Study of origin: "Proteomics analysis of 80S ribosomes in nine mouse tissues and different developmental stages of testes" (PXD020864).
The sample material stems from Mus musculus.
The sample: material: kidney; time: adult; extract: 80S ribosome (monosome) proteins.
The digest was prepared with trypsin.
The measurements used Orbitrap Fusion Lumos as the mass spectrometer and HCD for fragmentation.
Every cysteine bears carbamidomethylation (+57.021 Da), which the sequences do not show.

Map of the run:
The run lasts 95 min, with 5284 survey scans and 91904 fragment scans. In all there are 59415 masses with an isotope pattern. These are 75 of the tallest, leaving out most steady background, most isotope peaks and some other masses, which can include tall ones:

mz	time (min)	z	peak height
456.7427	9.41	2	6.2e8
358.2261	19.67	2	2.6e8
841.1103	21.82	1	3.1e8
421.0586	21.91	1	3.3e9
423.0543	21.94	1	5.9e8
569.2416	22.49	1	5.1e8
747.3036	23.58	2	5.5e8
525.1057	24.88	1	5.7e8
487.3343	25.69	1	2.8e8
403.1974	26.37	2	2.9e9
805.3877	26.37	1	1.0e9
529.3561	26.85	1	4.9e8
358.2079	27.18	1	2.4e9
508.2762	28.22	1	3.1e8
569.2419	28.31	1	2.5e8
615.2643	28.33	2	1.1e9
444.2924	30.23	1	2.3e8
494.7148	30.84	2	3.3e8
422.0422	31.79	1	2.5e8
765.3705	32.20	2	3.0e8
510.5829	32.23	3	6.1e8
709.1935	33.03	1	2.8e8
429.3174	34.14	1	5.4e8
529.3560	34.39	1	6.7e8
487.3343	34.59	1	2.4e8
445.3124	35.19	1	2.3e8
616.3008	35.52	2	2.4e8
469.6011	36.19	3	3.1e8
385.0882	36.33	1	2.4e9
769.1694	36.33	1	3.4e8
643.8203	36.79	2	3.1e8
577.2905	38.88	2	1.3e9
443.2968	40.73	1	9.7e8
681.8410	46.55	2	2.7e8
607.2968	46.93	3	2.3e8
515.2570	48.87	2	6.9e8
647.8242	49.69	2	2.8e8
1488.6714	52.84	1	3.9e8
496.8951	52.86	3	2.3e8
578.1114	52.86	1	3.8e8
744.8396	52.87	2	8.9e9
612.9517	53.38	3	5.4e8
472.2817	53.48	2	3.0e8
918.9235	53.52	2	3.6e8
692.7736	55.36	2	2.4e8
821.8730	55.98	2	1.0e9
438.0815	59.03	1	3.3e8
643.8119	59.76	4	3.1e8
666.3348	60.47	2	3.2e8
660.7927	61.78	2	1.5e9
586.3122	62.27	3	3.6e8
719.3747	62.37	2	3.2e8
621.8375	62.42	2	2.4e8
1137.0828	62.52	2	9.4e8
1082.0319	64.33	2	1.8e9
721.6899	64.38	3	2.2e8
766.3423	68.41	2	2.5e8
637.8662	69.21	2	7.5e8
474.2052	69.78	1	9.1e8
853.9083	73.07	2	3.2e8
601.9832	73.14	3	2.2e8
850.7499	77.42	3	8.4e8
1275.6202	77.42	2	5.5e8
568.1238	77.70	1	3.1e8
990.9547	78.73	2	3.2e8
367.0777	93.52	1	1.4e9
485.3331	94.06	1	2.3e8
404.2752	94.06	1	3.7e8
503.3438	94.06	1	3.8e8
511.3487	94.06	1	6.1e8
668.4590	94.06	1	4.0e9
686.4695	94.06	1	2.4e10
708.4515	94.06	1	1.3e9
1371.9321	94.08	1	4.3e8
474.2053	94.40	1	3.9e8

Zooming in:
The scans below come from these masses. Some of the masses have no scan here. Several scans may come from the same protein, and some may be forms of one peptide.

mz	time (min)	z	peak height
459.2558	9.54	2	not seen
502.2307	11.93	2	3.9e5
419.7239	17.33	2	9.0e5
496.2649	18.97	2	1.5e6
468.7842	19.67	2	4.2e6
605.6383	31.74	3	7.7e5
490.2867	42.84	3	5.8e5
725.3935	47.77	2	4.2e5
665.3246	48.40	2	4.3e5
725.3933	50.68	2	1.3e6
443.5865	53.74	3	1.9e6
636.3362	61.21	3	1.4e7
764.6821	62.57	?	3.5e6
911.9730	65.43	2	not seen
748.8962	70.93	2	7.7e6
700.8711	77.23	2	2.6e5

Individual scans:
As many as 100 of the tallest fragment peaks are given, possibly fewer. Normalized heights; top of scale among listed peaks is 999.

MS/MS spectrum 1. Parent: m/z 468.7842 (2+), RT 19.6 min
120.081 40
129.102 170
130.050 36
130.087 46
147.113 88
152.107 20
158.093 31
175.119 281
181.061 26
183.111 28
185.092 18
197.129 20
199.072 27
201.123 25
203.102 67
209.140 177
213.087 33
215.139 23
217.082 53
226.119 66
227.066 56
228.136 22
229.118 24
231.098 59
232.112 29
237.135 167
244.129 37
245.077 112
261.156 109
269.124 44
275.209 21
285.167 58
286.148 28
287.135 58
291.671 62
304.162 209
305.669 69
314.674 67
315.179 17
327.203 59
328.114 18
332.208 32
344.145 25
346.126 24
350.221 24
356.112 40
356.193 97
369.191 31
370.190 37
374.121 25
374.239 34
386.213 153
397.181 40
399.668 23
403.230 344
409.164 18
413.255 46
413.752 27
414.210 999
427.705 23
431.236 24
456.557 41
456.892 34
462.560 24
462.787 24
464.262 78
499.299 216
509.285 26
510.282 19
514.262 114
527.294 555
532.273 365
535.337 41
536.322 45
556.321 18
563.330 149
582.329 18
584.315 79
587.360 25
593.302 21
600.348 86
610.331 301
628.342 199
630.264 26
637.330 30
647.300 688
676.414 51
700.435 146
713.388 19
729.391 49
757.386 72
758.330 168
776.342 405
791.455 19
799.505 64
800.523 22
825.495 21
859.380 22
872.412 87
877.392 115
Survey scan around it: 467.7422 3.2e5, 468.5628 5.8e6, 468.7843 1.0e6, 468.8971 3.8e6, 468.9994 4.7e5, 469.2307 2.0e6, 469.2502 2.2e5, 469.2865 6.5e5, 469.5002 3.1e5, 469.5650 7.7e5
Candidate: HVLNVLNK, probability 0.90
From: Glutathione synthetase (Gss, P51855)
Fragment ions: [(129.102, "y1-H2O"), (130.087, "y1-NH3"), (147.113, "y1"), (209.140, "a2"), (237.135, "b2"), (244.129, "y2-NH3"), (261.156, "y2"), (332.208, "b3-H2O"), (350.221, "b3"), (374.239, "y3"), (464.262, "b4"), (535.337, "a5"), (563.330, "b5"), (676.414, "b6"), (700.435, "y6"), (799.505, "y7")]

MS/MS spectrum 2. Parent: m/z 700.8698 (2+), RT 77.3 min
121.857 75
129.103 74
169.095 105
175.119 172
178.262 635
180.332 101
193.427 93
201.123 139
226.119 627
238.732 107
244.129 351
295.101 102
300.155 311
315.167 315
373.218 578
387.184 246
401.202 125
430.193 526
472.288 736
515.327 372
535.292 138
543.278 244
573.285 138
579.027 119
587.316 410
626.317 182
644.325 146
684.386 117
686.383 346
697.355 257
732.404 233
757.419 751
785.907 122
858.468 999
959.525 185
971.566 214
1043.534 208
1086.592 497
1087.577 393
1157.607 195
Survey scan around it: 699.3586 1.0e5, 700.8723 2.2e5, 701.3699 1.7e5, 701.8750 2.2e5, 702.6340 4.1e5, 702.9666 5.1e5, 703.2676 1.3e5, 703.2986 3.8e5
Candidate: [Carbamyl]-SLADLTAVDVPTR, probability 0.90
From: NADH dehydrogenase [ubiquinone] iron-sulfur protein 3, mitochondrial (Ndufs3, Q9DCT2)
Fragment ions: [(175.119, "y1"), (226.119, "b2-H2O"), (244.129, "b2"), (300.155, "int(LAD)"), (315.167, "b3"), (373.218, "y3"), (387.184, "int(TAVD)"), (401.202, "int(ADLT)"), (430.193, "b4"), (472.288, "y4"), (543.278, "b5"), (587.316, "y5"), (626.317, "b6-H2O"), (644.325, "b6"), (686.383, "y6"), (697.355, "b7-H2O"), (757.419, "y7"), (858.468, "y8"), (1086.592, "y10"), (1157.607, "y11")]

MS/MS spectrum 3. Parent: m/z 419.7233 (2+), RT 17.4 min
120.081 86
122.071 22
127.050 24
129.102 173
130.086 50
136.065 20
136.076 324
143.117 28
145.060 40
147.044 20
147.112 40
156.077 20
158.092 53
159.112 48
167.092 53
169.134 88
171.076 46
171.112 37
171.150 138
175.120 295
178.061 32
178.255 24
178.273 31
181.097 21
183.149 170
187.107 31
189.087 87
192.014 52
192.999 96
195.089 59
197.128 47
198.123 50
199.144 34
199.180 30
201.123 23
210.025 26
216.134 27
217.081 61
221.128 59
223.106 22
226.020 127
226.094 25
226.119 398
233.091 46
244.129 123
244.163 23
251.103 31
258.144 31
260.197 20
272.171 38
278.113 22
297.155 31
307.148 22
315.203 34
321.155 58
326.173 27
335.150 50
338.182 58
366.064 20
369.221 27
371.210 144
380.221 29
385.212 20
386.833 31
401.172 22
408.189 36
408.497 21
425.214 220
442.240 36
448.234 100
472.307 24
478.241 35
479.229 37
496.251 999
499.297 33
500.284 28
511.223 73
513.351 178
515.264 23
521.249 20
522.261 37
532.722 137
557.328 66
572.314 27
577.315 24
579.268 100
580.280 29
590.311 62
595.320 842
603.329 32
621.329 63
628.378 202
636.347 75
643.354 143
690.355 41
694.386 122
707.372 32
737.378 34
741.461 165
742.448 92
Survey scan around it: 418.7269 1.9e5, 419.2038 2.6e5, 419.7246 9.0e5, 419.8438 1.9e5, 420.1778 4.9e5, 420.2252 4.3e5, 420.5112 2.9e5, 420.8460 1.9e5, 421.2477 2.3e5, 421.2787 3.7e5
Candidate: GSVVASYR, probability 0.99
From: Deaminated glutathione amidase (Nit1, Q8VDK1)
Fragment ions: [(127.050, "b2-H2O"), (136.076, "imm. Y"), (143.117, "int(VA-CO)"), (145.060, "b2"), (158.092, "y1-NH3"), (159.112, "int(SV-CO)"), (171.112, "int(VA)"), (171.150, "int(VV-CO)"), (175.120, "y1"), (187.107, "int(SV)"), (199.144, "int(VV)"), (216.134, "a3"), (223.106, "int(SY-CO)"), (226.119, "b3-H2O"), (233.091, "int(SY-H2O)"), (244.129, "b3"), (251.103, "int(SY)"), (258.144, "int(VAS)"), (321.155, "y2-NH3"), (338.182, "y2"), (408.189, "y3-NH3"), (425.214, "y3"), (478.241, "y4-H2O"), (479.229, "y4-NH3"), (496.251, "y4"), (595.320, "y5"), (694.386, "y6")]

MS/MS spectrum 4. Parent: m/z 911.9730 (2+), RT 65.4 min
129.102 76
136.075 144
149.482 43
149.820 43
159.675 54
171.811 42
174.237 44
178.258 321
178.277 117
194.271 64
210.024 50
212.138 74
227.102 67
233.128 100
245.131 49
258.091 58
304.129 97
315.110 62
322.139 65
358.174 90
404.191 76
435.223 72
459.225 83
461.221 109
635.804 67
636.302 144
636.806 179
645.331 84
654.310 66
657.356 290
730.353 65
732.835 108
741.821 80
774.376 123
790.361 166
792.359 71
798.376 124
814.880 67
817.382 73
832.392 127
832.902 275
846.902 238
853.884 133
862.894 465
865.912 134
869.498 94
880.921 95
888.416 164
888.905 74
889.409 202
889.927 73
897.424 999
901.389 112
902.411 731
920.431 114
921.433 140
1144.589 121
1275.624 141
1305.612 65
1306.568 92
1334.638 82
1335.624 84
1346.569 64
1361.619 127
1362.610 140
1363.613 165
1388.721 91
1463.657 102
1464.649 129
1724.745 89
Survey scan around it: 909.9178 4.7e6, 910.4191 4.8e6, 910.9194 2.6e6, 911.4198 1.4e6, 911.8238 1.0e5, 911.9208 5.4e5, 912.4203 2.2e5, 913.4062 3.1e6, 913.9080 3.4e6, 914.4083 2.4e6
Candidate: ASYILMEKIEPEPFR, probability 0.90
From: Glutathione synthetase (Gss, P51855)
Fragment ions: [(136.075, "imm. Y"), (304.129, "b3-H2O"), (322.139, "b3"), (435.223, "b4"), (645.331, "y5"), (774.376, "y6"), (1144.589, "y9"), (1388.721, "y11")]

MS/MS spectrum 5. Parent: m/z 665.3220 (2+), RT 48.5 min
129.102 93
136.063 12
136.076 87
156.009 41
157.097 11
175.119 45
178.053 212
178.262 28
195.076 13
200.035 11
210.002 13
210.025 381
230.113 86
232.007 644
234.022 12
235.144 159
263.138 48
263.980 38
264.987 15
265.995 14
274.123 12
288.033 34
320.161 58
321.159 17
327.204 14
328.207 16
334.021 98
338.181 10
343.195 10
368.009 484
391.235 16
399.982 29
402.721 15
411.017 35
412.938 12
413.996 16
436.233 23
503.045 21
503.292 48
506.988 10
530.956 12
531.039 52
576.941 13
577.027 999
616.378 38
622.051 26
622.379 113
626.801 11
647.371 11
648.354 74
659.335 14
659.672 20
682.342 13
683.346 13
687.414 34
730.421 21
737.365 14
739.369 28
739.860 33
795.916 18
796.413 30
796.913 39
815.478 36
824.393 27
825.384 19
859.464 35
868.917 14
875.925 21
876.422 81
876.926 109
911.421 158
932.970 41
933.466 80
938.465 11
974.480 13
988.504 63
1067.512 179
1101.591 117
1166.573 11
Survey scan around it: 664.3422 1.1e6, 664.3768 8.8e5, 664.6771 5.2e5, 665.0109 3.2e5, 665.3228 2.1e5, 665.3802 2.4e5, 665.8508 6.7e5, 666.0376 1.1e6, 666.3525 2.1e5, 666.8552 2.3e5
Candidate: YVGVSSDSVGGFR, probability 0.99
From: Clathrin interactor 1 (Clint1, Q99KN9)
Fragment ions: [(136.076, "imm. Y"), (175.119, "y1"), (235.144, "a2"), (263.138, "b2"), (320.161, "b3"), (436.233, "y4"), (737.365, "y7"), (824.393, "y8"), (876.422, "b9-H2O"), (911.421, "y9"), (1067.512, "y11"), (1166.573, "y12")]
Apparently also in the isolation window: TQLEENISQLR, 2+, precursor 665.85. Ions: b2 230.113, b3 343.195, y4 503.292, y5 616.378, y6 730.421, y7 859.464, y8 988.504, y9 1101.591

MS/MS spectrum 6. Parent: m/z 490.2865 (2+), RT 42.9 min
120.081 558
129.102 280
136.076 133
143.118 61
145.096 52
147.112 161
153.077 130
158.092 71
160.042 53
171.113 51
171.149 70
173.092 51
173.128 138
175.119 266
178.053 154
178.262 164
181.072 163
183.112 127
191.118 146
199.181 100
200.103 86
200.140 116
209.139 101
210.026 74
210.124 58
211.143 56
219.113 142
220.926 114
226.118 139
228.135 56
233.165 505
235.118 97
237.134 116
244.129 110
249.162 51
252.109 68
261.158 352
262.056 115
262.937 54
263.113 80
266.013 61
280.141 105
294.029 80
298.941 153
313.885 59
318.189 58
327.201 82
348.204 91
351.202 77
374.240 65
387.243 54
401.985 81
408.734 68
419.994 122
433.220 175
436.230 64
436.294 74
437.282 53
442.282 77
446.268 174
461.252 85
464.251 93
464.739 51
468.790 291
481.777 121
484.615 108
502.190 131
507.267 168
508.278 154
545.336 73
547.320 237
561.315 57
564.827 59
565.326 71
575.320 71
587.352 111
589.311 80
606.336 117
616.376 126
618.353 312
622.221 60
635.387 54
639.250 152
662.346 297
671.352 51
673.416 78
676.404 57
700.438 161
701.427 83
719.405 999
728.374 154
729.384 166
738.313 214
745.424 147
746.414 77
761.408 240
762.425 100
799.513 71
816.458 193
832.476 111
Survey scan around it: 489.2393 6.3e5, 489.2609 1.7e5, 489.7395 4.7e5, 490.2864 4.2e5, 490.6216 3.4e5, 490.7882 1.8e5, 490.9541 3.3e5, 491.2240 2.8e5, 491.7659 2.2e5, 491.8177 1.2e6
Compared with scan 1, the neutral mass is about 43.00 Da heavier. Recurring here: that scan's y1, y2, y3, y6 and y7. Shifted by that mass: scan 1's b2 to 280.141, b4 to 507.267, b5 to 606.336.
Candidate: [Carbamyl]-HVLNVLNK, probability 0.85
From: Glutathione synthetase (Gss, P51855)
Fragment ions: [(129.102, "y1-H2O"), (147.112, "y1"), (153.077, "a1"), (181.072, "b1"), (244.129, "y2-NH3"), (261.158, "y2"), (280.141, "b2"), (374.240, "y3"), (481.777, "precursor-NH3²⁺"), (507.267, "b4"), (587.352, "y5"), (589.311, "b5-NH3"), (606.336, "b5"), (700.438, "y6"), (799.513, "y7")]

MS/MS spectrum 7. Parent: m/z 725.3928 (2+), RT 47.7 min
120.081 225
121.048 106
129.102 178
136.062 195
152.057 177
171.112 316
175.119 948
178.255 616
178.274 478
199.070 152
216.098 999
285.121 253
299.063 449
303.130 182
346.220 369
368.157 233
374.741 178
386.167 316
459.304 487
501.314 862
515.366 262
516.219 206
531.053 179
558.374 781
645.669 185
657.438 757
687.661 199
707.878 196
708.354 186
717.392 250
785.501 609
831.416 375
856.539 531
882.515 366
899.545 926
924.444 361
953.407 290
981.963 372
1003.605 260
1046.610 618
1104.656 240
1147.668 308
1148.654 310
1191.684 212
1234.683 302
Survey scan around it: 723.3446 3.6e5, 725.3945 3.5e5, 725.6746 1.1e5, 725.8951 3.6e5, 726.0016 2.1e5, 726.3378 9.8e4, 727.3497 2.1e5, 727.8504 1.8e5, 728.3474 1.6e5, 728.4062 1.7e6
Candidate: TNSTFNQVVLK[Carbamyl]R, probability 0.90
From: Large ribosomal subunit protein eL18 (Rpl18, P35980)
Fragment ions: [(120.081, "imm. F"), (175.119, "y1"), (199.070, "b2-NH3"), (216.098, "b2"), (285.121, "b3-H2O"), (303.130, "b3"), (346.220, "y2"), (386.167, "b4-H2O"), (459.304, "y3"), (558.374, "y4"), (657.438, "y5"), (785.501, "y6"), (882.515, "y7-NH3"), (899.545, "y7"), (1046.610, "y8"), (1147.668, "y9"), (1234.683, "y10")]

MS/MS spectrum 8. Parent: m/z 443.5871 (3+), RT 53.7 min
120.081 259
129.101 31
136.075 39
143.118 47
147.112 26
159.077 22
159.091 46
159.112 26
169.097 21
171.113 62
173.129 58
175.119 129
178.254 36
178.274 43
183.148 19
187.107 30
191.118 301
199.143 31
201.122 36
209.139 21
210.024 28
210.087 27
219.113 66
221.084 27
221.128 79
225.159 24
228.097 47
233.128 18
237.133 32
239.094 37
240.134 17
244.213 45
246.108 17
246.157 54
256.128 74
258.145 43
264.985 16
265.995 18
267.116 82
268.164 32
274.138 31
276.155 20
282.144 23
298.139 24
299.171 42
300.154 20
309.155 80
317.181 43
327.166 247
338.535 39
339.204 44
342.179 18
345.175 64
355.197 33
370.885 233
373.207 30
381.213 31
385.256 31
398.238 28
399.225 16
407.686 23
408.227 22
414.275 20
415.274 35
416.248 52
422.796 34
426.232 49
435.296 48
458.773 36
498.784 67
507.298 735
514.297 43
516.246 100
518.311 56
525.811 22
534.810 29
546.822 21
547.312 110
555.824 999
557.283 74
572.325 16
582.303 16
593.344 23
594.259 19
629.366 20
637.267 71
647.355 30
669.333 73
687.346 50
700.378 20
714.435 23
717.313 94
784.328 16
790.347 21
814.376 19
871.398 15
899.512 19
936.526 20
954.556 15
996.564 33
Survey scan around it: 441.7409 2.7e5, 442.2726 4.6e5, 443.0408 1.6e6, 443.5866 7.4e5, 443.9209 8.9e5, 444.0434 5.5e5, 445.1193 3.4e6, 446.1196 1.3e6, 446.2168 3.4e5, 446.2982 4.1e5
Candidate: AFPPLREPVFR, probability 0.99
From: Small ribosomal subunit protein mS23 (Mrps23, Q8VE22)
Fragment ions: [(120.081, "imm. F"), (175.119, "y1"), (191.118, "a2"), (219.113, "b2"), (338.535, "y8³⁺"), (342.179, "int(FPP)"), (370.885, "y9³⁺"), (458.773, "y7²⁺"), (498.784, "y8-NH3²⁺"), (507.298, "y8²⁺"), (518.311, "y4"), (546.822, "y9-H2O²⁺"), (547.312, "y9-NH3²⁺"), (555.824, "y9²⁺"), (593.344, "int(PPLRE)"), (629.366, "y10²⁺"), (647.355, "y5"), (899.512, "y7-NH3"), (996.564, "y8-NH3")]

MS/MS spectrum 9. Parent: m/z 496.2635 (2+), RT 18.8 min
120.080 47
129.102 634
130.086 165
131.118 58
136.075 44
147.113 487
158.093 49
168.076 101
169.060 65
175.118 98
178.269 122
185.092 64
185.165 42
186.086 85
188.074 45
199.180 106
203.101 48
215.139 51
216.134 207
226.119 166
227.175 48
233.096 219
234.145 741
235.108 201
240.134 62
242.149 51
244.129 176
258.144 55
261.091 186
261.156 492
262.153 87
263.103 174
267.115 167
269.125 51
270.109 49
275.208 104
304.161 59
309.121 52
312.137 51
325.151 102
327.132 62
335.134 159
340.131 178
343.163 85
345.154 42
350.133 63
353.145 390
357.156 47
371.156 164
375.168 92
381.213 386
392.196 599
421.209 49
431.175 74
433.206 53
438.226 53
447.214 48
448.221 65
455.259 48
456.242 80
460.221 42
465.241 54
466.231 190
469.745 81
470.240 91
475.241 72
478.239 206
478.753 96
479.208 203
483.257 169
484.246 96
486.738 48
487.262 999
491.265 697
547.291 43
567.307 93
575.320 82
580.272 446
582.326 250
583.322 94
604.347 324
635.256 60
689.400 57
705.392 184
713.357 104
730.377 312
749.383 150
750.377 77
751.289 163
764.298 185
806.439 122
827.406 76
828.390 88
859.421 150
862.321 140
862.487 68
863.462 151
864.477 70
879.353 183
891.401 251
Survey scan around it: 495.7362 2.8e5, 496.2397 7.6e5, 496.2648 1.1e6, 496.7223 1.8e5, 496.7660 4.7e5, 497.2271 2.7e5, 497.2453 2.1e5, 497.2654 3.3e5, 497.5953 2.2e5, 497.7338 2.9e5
Candidate: QGTTLVMNK, probability 0.99
From: Glutathione synthetase (Gss, P51855)
Fragment ions: [(129.102, "y1-H2O"), (130.086, "y1-NH3"), (147.113, "y1"), (158.093, "a2"), (168.076, "b2-H2O"), (169.060, "b2-NH3"), (186.086, "b2"), (244.129, "y2-NH3"), (261.156, "y2"), (269.125, "b3-H2O"), (270.109, "b3-NH3"), (371.156, "b4-NH3"), (375.168, "y3-NH3"), (392.196, "y3"), (483.257, "b5-H2O"), (484.246, "b5-NH3"), (487.262, "precursor-H2O²⁺"), (491.265, "y4"), (582.326, "b6-H2O"), (604.347, "y5"), (705.392, "y6"), (713.357, "b7-H2O"), (806.439, "y7"), (827.406, "b8-H2O"), (828.390, "b8-NH3"), (863.462, "y8")]

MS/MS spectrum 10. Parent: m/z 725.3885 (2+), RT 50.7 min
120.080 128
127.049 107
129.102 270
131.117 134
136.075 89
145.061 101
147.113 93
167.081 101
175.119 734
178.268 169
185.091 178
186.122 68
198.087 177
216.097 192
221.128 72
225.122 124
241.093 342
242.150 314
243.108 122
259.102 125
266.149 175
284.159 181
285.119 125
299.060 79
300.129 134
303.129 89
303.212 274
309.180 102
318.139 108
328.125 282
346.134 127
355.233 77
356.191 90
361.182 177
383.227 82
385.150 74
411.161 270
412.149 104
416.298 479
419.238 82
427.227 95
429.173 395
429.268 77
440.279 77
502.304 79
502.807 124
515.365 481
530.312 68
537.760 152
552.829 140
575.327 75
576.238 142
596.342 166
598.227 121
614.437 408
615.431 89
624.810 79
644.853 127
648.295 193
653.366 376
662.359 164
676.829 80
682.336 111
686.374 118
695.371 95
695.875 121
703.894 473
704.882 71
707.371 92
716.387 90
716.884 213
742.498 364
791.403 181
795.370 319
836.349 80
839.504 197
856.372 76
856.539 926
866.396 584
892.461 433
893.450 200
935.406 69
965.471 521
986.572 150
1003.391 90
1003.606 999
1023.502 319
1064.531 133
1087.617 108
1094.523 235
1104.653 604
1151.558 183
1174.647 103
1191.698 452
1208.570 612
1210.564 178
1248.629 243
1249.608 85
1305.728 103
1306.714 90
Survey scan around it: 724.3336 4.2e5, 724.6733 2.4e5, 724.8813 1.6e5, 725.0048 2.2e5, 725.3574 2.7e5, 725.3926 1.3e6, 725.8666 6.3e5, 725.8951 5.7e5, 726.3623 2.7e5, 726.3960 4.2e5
Candidate: [Carbamyl]-TNSTFNQVVLKR, probability 0.90
From: Large ribosomal subunit protein eL18 (Rpl18, P35980)
Fragment ions: [(120.080, "imm. F"), (145.061, "b1"), (175.119, "y1"), (241.093, "b2-H2O"), (243.108, "int(NQ)"), (259.102, "b2"), (285.119, "int(NST-H2O)"), (303.129, "int(NST)"), (303.212, "y2"), (318.139, "a3"), (328.125, "b3-H2O"), (346.134, "b3"), (416.298, "y3"), (429.173, "b4-H2O"), (502.304, "y8²⁺"), (515.365, "y4"), (552.829, "y9²⁺"), (576.238, "b5-H2O"), (596.342, "y10²⁺"), (614.437, "y5"), (644.853, "y11-NH3²⁺"), (653.366, "y11²⁺"), (716.387, "precursor-H2O²⁺"), (716.884, "precursor-NH3²⁺"), (742.498, "y6"), (836.349, "b7"), (839.504, "y7-NH3"), (856.539, "y7"), (935.406, "b8"), (986.572, "y8-NH3"), (1003.606, "y8"), (1087.617, "y9-NH3"), (1104.653, "y9"), (1174.647, "y10-NH3"), (1191.698, "y10"), (1305.728, "y11")]

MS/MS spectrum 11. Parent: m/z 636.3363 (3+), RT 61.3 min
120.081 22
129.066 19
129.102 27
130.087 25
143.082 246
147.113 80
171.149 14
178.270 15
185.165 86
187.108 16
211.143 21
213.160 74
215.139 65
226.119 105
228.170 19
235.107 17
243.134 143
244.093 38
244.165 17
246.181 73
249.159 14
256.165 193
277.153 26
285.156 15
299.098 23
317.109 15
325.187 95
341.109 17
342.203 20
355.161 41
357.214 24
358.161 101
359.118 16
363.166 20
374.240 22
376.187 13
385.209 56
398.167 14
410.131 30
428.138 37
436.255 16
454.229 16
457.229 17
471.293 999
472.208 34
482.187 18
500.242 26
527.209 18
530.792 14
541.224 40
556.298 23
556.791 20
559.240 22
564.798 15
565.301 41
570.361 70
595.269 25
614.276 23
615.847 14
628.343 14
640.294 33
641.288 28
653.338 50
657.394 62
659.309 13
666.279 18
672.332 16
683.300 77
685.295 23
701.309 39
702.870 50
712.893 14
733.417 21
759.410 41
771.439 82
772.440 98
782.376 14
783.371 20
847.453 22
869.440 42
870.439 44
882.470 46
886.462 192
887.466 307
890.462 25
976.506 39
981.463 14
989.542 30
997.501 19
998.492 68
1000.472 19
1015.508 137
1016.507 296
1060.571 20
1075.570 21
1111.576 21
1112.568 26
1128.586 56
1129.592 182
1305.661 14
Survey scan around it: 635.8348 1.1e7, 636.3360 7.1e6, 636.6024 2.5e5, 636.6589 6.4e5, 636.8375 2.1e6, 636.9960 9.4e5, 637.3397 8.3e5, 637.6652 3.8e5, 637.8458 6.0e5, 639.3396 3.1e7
Candidate: AALTSARTTANAIYCPPK picked at isotope +1, probability 0.65
From: 26S proteasome non-ATPase regulatory subunit 11 (Psmd11, Q8BG32), if the peptide is right
Fragment ions: [(129.102, "y1-H2O"), (130.087, "y1-NH3"), (143.082, "b2"), (147.113, "y1"), (228.170, "a3"), (244.165, "y2"), (256.165, "b3"), (357.214, "b4"), (556.298, "b12-H2O²⁺"), (556.791, "b12-NH3²⁺"), (565.301, "b12²⁺"), (772.440, "b8"), (882.470, "y16²⁺"), (1111.576, "b12-H2O"), (1112.568, "b12-NH3"), (1129.592, "b12")]

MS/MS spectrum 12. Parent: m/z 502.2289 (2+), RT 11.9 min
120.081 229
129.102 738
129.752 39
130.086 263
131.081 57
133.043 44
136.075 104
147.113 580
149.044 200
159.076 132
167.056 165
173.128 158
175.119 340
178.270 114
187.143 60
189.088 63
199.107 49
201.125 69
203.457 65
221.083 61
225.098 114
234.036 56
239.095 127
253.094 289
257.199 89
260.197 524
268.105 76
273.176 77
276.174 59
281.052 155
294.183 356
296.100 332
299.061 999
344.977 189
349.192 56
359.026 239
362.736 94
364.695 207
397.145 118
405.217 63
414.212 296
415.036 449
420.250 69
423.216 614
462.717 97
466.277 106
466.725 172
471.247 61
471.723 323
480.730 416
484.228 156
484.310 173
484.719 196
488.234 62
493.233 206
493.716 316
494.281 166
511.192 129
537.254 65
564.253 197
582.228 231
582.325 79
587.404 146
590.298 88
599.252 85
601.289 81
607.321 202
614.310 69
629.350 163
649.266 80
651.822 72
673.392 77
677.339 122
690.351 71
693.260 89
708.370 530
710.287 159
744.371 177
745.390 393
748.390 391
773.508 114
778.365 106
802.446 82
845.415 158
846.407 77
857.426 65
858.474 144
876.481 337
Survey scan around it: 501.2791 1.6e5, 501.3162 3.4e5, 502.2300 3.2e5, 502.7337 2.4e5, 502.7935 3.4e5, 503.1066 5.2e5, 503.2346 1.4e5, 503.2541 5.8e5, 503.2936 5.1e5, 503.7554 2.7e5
Candidate: [Carbamyl]-DHTNAQFK, probability 0.85
From: NADH dehydrogenase [ubiquinone] iron-sulfur protein 3, mitochondrial (Ndufs3, Q9DCT2)
Fragment ions: [(120.081, "imm. F"), (129.102, "y1-H2O"), (130.086, "y1-NH3"), (147.113, "y1"), (268.105, "a2"), (276.174, "y2-H2O"), (294.183, "y2"), (296.100, "b2"), (397.145, "b3"), (405.217, "y3-NH3"), (414.212, "y7-H2O²⁺"), (423.216, "y7²⁺"), (493.233, "precursor-H2O²⁺"), (493.716, "precursor-NH3²⁺"), (511.192, "b4"), (582.228, "b5"), (590.298, "y5-NH3"), (607.321, "y5"), (690.351, "y6-H2O"), (693.260, "b6-NH3"), (708.370, "y6"), (710.287, "b6")]

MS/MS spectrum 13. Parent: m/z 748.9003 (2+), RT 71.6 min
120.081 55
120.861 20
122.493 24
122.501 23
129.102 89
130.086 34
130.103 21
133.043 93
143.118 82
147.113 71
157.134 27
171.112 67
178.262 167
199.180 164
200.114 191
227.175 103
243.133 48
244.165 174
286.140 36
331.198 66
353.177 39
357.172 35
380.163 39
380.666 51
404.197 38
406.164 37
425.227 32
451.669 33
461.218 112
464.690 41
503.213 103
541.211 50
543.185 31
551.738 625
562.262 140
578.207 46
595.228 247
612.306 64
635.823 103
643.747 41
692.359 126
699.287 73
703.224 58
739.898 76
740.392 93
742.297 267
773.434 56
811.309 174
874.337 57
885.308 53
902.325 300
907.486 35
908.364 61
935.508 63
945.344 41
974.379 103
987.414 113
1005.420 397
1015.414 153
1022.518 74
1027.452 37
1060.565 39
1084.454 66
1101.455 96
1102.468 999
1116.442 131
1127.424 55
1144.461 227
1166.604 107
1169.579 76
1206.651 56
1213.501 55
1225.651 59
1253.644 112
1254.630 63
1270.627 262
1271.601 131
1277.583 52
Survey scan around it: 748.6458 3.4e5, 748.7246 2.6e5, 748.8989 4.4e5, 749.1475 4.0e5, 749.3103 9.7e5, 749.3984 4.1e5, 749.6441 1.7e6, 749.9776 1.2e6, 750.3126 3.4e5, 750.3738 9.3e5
Candidate: ILTFDQLALESPK with a sodium ion in place of a proton (+21.982 Da) (unlocalised), probability 0.90
From: Large ribosomal subunit protein eL18 (Rpl18, P35980)
Fragment ions: [(120.081, "imm. F"), (129.102, "y1-H2O"), (130.086, "y1-NH3"), (147.113, "y1"), (199.180, "a2"), (227.175, "b2"), (244.165, "y2"), (331.198, "y3"), (635.823, "y11²⁺"), (692.359, "y12²⁺"), (739.898, "precursor-H2O²⁺"), (740.392, "precursor-NH3²⁺"), (907.486, "y8"), (1022.518, "y9"), (1166.604, "b10"), (1169.579, "y10"), (1225.651, "a11"), (1253.644, "b11"), (1270.627, "y11")]

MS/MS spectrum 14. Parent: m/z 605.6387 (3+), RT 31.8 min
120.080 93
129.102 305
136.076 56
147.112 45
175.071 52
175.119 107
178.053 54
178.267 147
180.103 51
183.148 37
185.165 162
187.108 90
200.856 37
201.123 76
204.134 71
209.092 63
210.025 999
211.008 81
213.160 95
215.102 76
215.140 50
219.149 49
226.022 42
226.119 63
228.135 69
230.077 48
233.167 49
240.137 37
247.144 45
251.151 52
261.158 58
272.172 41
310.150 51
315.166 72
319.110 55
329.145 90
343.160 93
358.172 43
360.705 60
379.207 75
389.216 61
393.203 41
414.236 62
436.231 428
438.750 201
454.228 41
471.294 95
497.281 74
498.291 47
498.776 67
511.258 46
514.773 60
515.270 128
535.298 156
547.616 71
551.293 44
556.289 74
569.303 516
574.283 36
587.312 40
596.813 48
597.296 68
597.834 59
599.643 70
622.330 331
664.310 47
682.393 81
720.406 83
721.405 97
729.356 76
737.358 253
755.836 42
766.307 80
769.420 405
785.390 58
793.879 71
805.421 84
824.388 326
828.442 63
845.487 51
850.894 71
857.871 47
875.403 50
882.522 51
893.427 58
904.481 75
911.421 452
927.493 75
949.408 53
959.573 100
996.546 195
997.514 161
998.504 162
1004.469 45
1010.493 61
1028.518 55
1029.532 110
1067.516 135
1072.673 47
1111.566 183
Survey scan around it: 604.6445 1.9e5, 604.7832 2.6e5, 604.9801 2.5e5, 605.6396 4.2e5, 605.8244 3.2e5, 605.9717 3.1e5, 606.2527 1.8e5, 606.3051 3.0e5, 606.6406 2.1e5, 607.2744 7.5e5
Relative to scan 5, this peptide measures about 485.26 Da heavier. The peaks in common include that scan's y1, y4, y7, y8, y9 and y11. Shifted by that mass: scan 5's b3 to 805.421 (b7 here).
Candidate: NKDKYVGVSSDSVGGFR, probability 0.99
From: Clathrin interactor 1 (Clint1, Q99KN9)
Fragment ions: [(120.080, "imm. F"), (136.076, "imm. Y"), (175.119, "y1"), (226.119, "b2-NH3"), (358.172, "b3"), (379.207, "y3"), (436.231, "y4"), (535.298, "y5"), (597.296, "b11²⁺"), (622.330, "y6"), (737.358, "y7"), (805.421, "b7"), (824.388, "y8"), (904.481, "b8"), (911.421, "y9"), (1010.493, "y10"), (1067.516, "y11")]

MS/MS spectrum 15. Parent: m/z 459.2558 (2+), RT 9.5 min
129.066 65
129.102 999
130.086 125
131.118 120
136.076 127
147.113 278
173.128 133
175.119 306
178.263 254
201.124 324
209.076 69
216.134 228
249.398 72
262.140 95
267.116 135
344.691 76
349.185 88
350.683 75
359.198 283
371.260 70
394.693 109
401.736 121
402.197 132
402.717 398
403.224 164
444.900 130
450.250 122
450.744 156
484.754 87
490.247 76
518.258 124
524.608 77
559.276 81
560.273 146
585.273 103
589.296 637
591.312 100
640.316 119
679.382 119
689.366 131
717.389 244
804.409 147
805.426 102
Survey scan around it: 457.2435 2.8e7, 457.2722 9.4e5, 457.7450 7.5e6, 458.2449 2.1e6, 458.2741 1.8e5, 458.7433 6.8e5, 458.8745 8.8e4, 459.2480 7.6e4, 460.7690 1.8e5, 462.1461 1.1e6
Candidate: LSKADVER, probability 0.99
From: 26S proteasome non-ATPase regulatory subunit 11 (Psmd11, Q8BG32)
Fragment ions: [(173.128, "a2"), (175.119, "y1"), (201.124, "b2"), (216.134, "int(SK)"), (350.683, "y6-NH3²⁺"), (359.198, "y6²⁺"), (402.197, "int(SKAD)"), (402.717, "y7²⁺"), (450.250, "precursor-H2O²⁺"), (450.744, "precursor-NH3²⁺"), (518.258, "y4"), (589.296, "y5"), (717.389, "y6")]

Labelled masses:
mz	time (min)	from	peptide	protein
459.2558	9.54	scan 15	LSKADVER	Psmd11
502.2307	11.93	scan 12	[Carbamyl]-DHTNAQFK	Ndufs3
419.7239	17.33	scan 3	GSVVASYR	Nit1
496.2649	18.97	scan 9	QGTTLVMNK	Gss
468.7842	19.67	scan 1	HVLNVLNK	Gss
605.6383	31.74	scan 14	NKDKYVGVSSDSVGGFR	Clint1
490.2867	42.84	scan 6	[Carbamyl]-HVLNVLNK	Gss
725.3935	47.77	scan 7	TNSTFNQVVLK[Carbamyl]R	Rpl18
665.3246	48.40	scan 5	YVGVSSDSVGGFR	Clint1
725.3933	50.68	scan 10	[Carbamyl]-TNSTFNQVVLKR	Rpl18
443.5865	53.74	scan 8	AFPPLREPVFR	Mrps23
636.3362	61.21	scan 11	AALTSARTTANAIYCPPK picked at isotope +1 (uncertain)	Psmd11, if the peptide is right
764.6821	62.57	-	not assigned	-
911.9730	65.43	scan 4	ASYILMEKIEPEPFR	Gss
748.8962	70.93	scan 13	ILTFDQLALESPK + a sodium ion in place of a proton (+21.982 Da) (site open)	Rpl18
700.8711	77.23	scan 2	[Carbamyl]-SLADLTAVDVPTR	Ndufs3

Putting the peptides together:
- Scans 1, 4, 6 and 9: 3 peptides of Glutathione synthetase (Gss, P51855). These scans cover residues 165-172, 393-407 and 435-443 of its 474 residues.
- Scans 2 and 12: 2 peptides of NADH dehydrogenase [ubiquinone] iron-sulfur protein 3, mitochondrial (Ndufs3, Q9DCT2). These scans cover residues 101-121 of its 263 residues.
- Scans 5 and 14: 2 peptides of Clathrin interactor 1 (Clint1, Q99KN9). These scans cover residues 163-179 of its 631 residues.
- Scans 7, 10 and 13: 2 peptides of Large ribosomal subunit protein eL18 (Rpl18, P35980). These scans cover residues 39-50 and 120-132 of its 188 residues.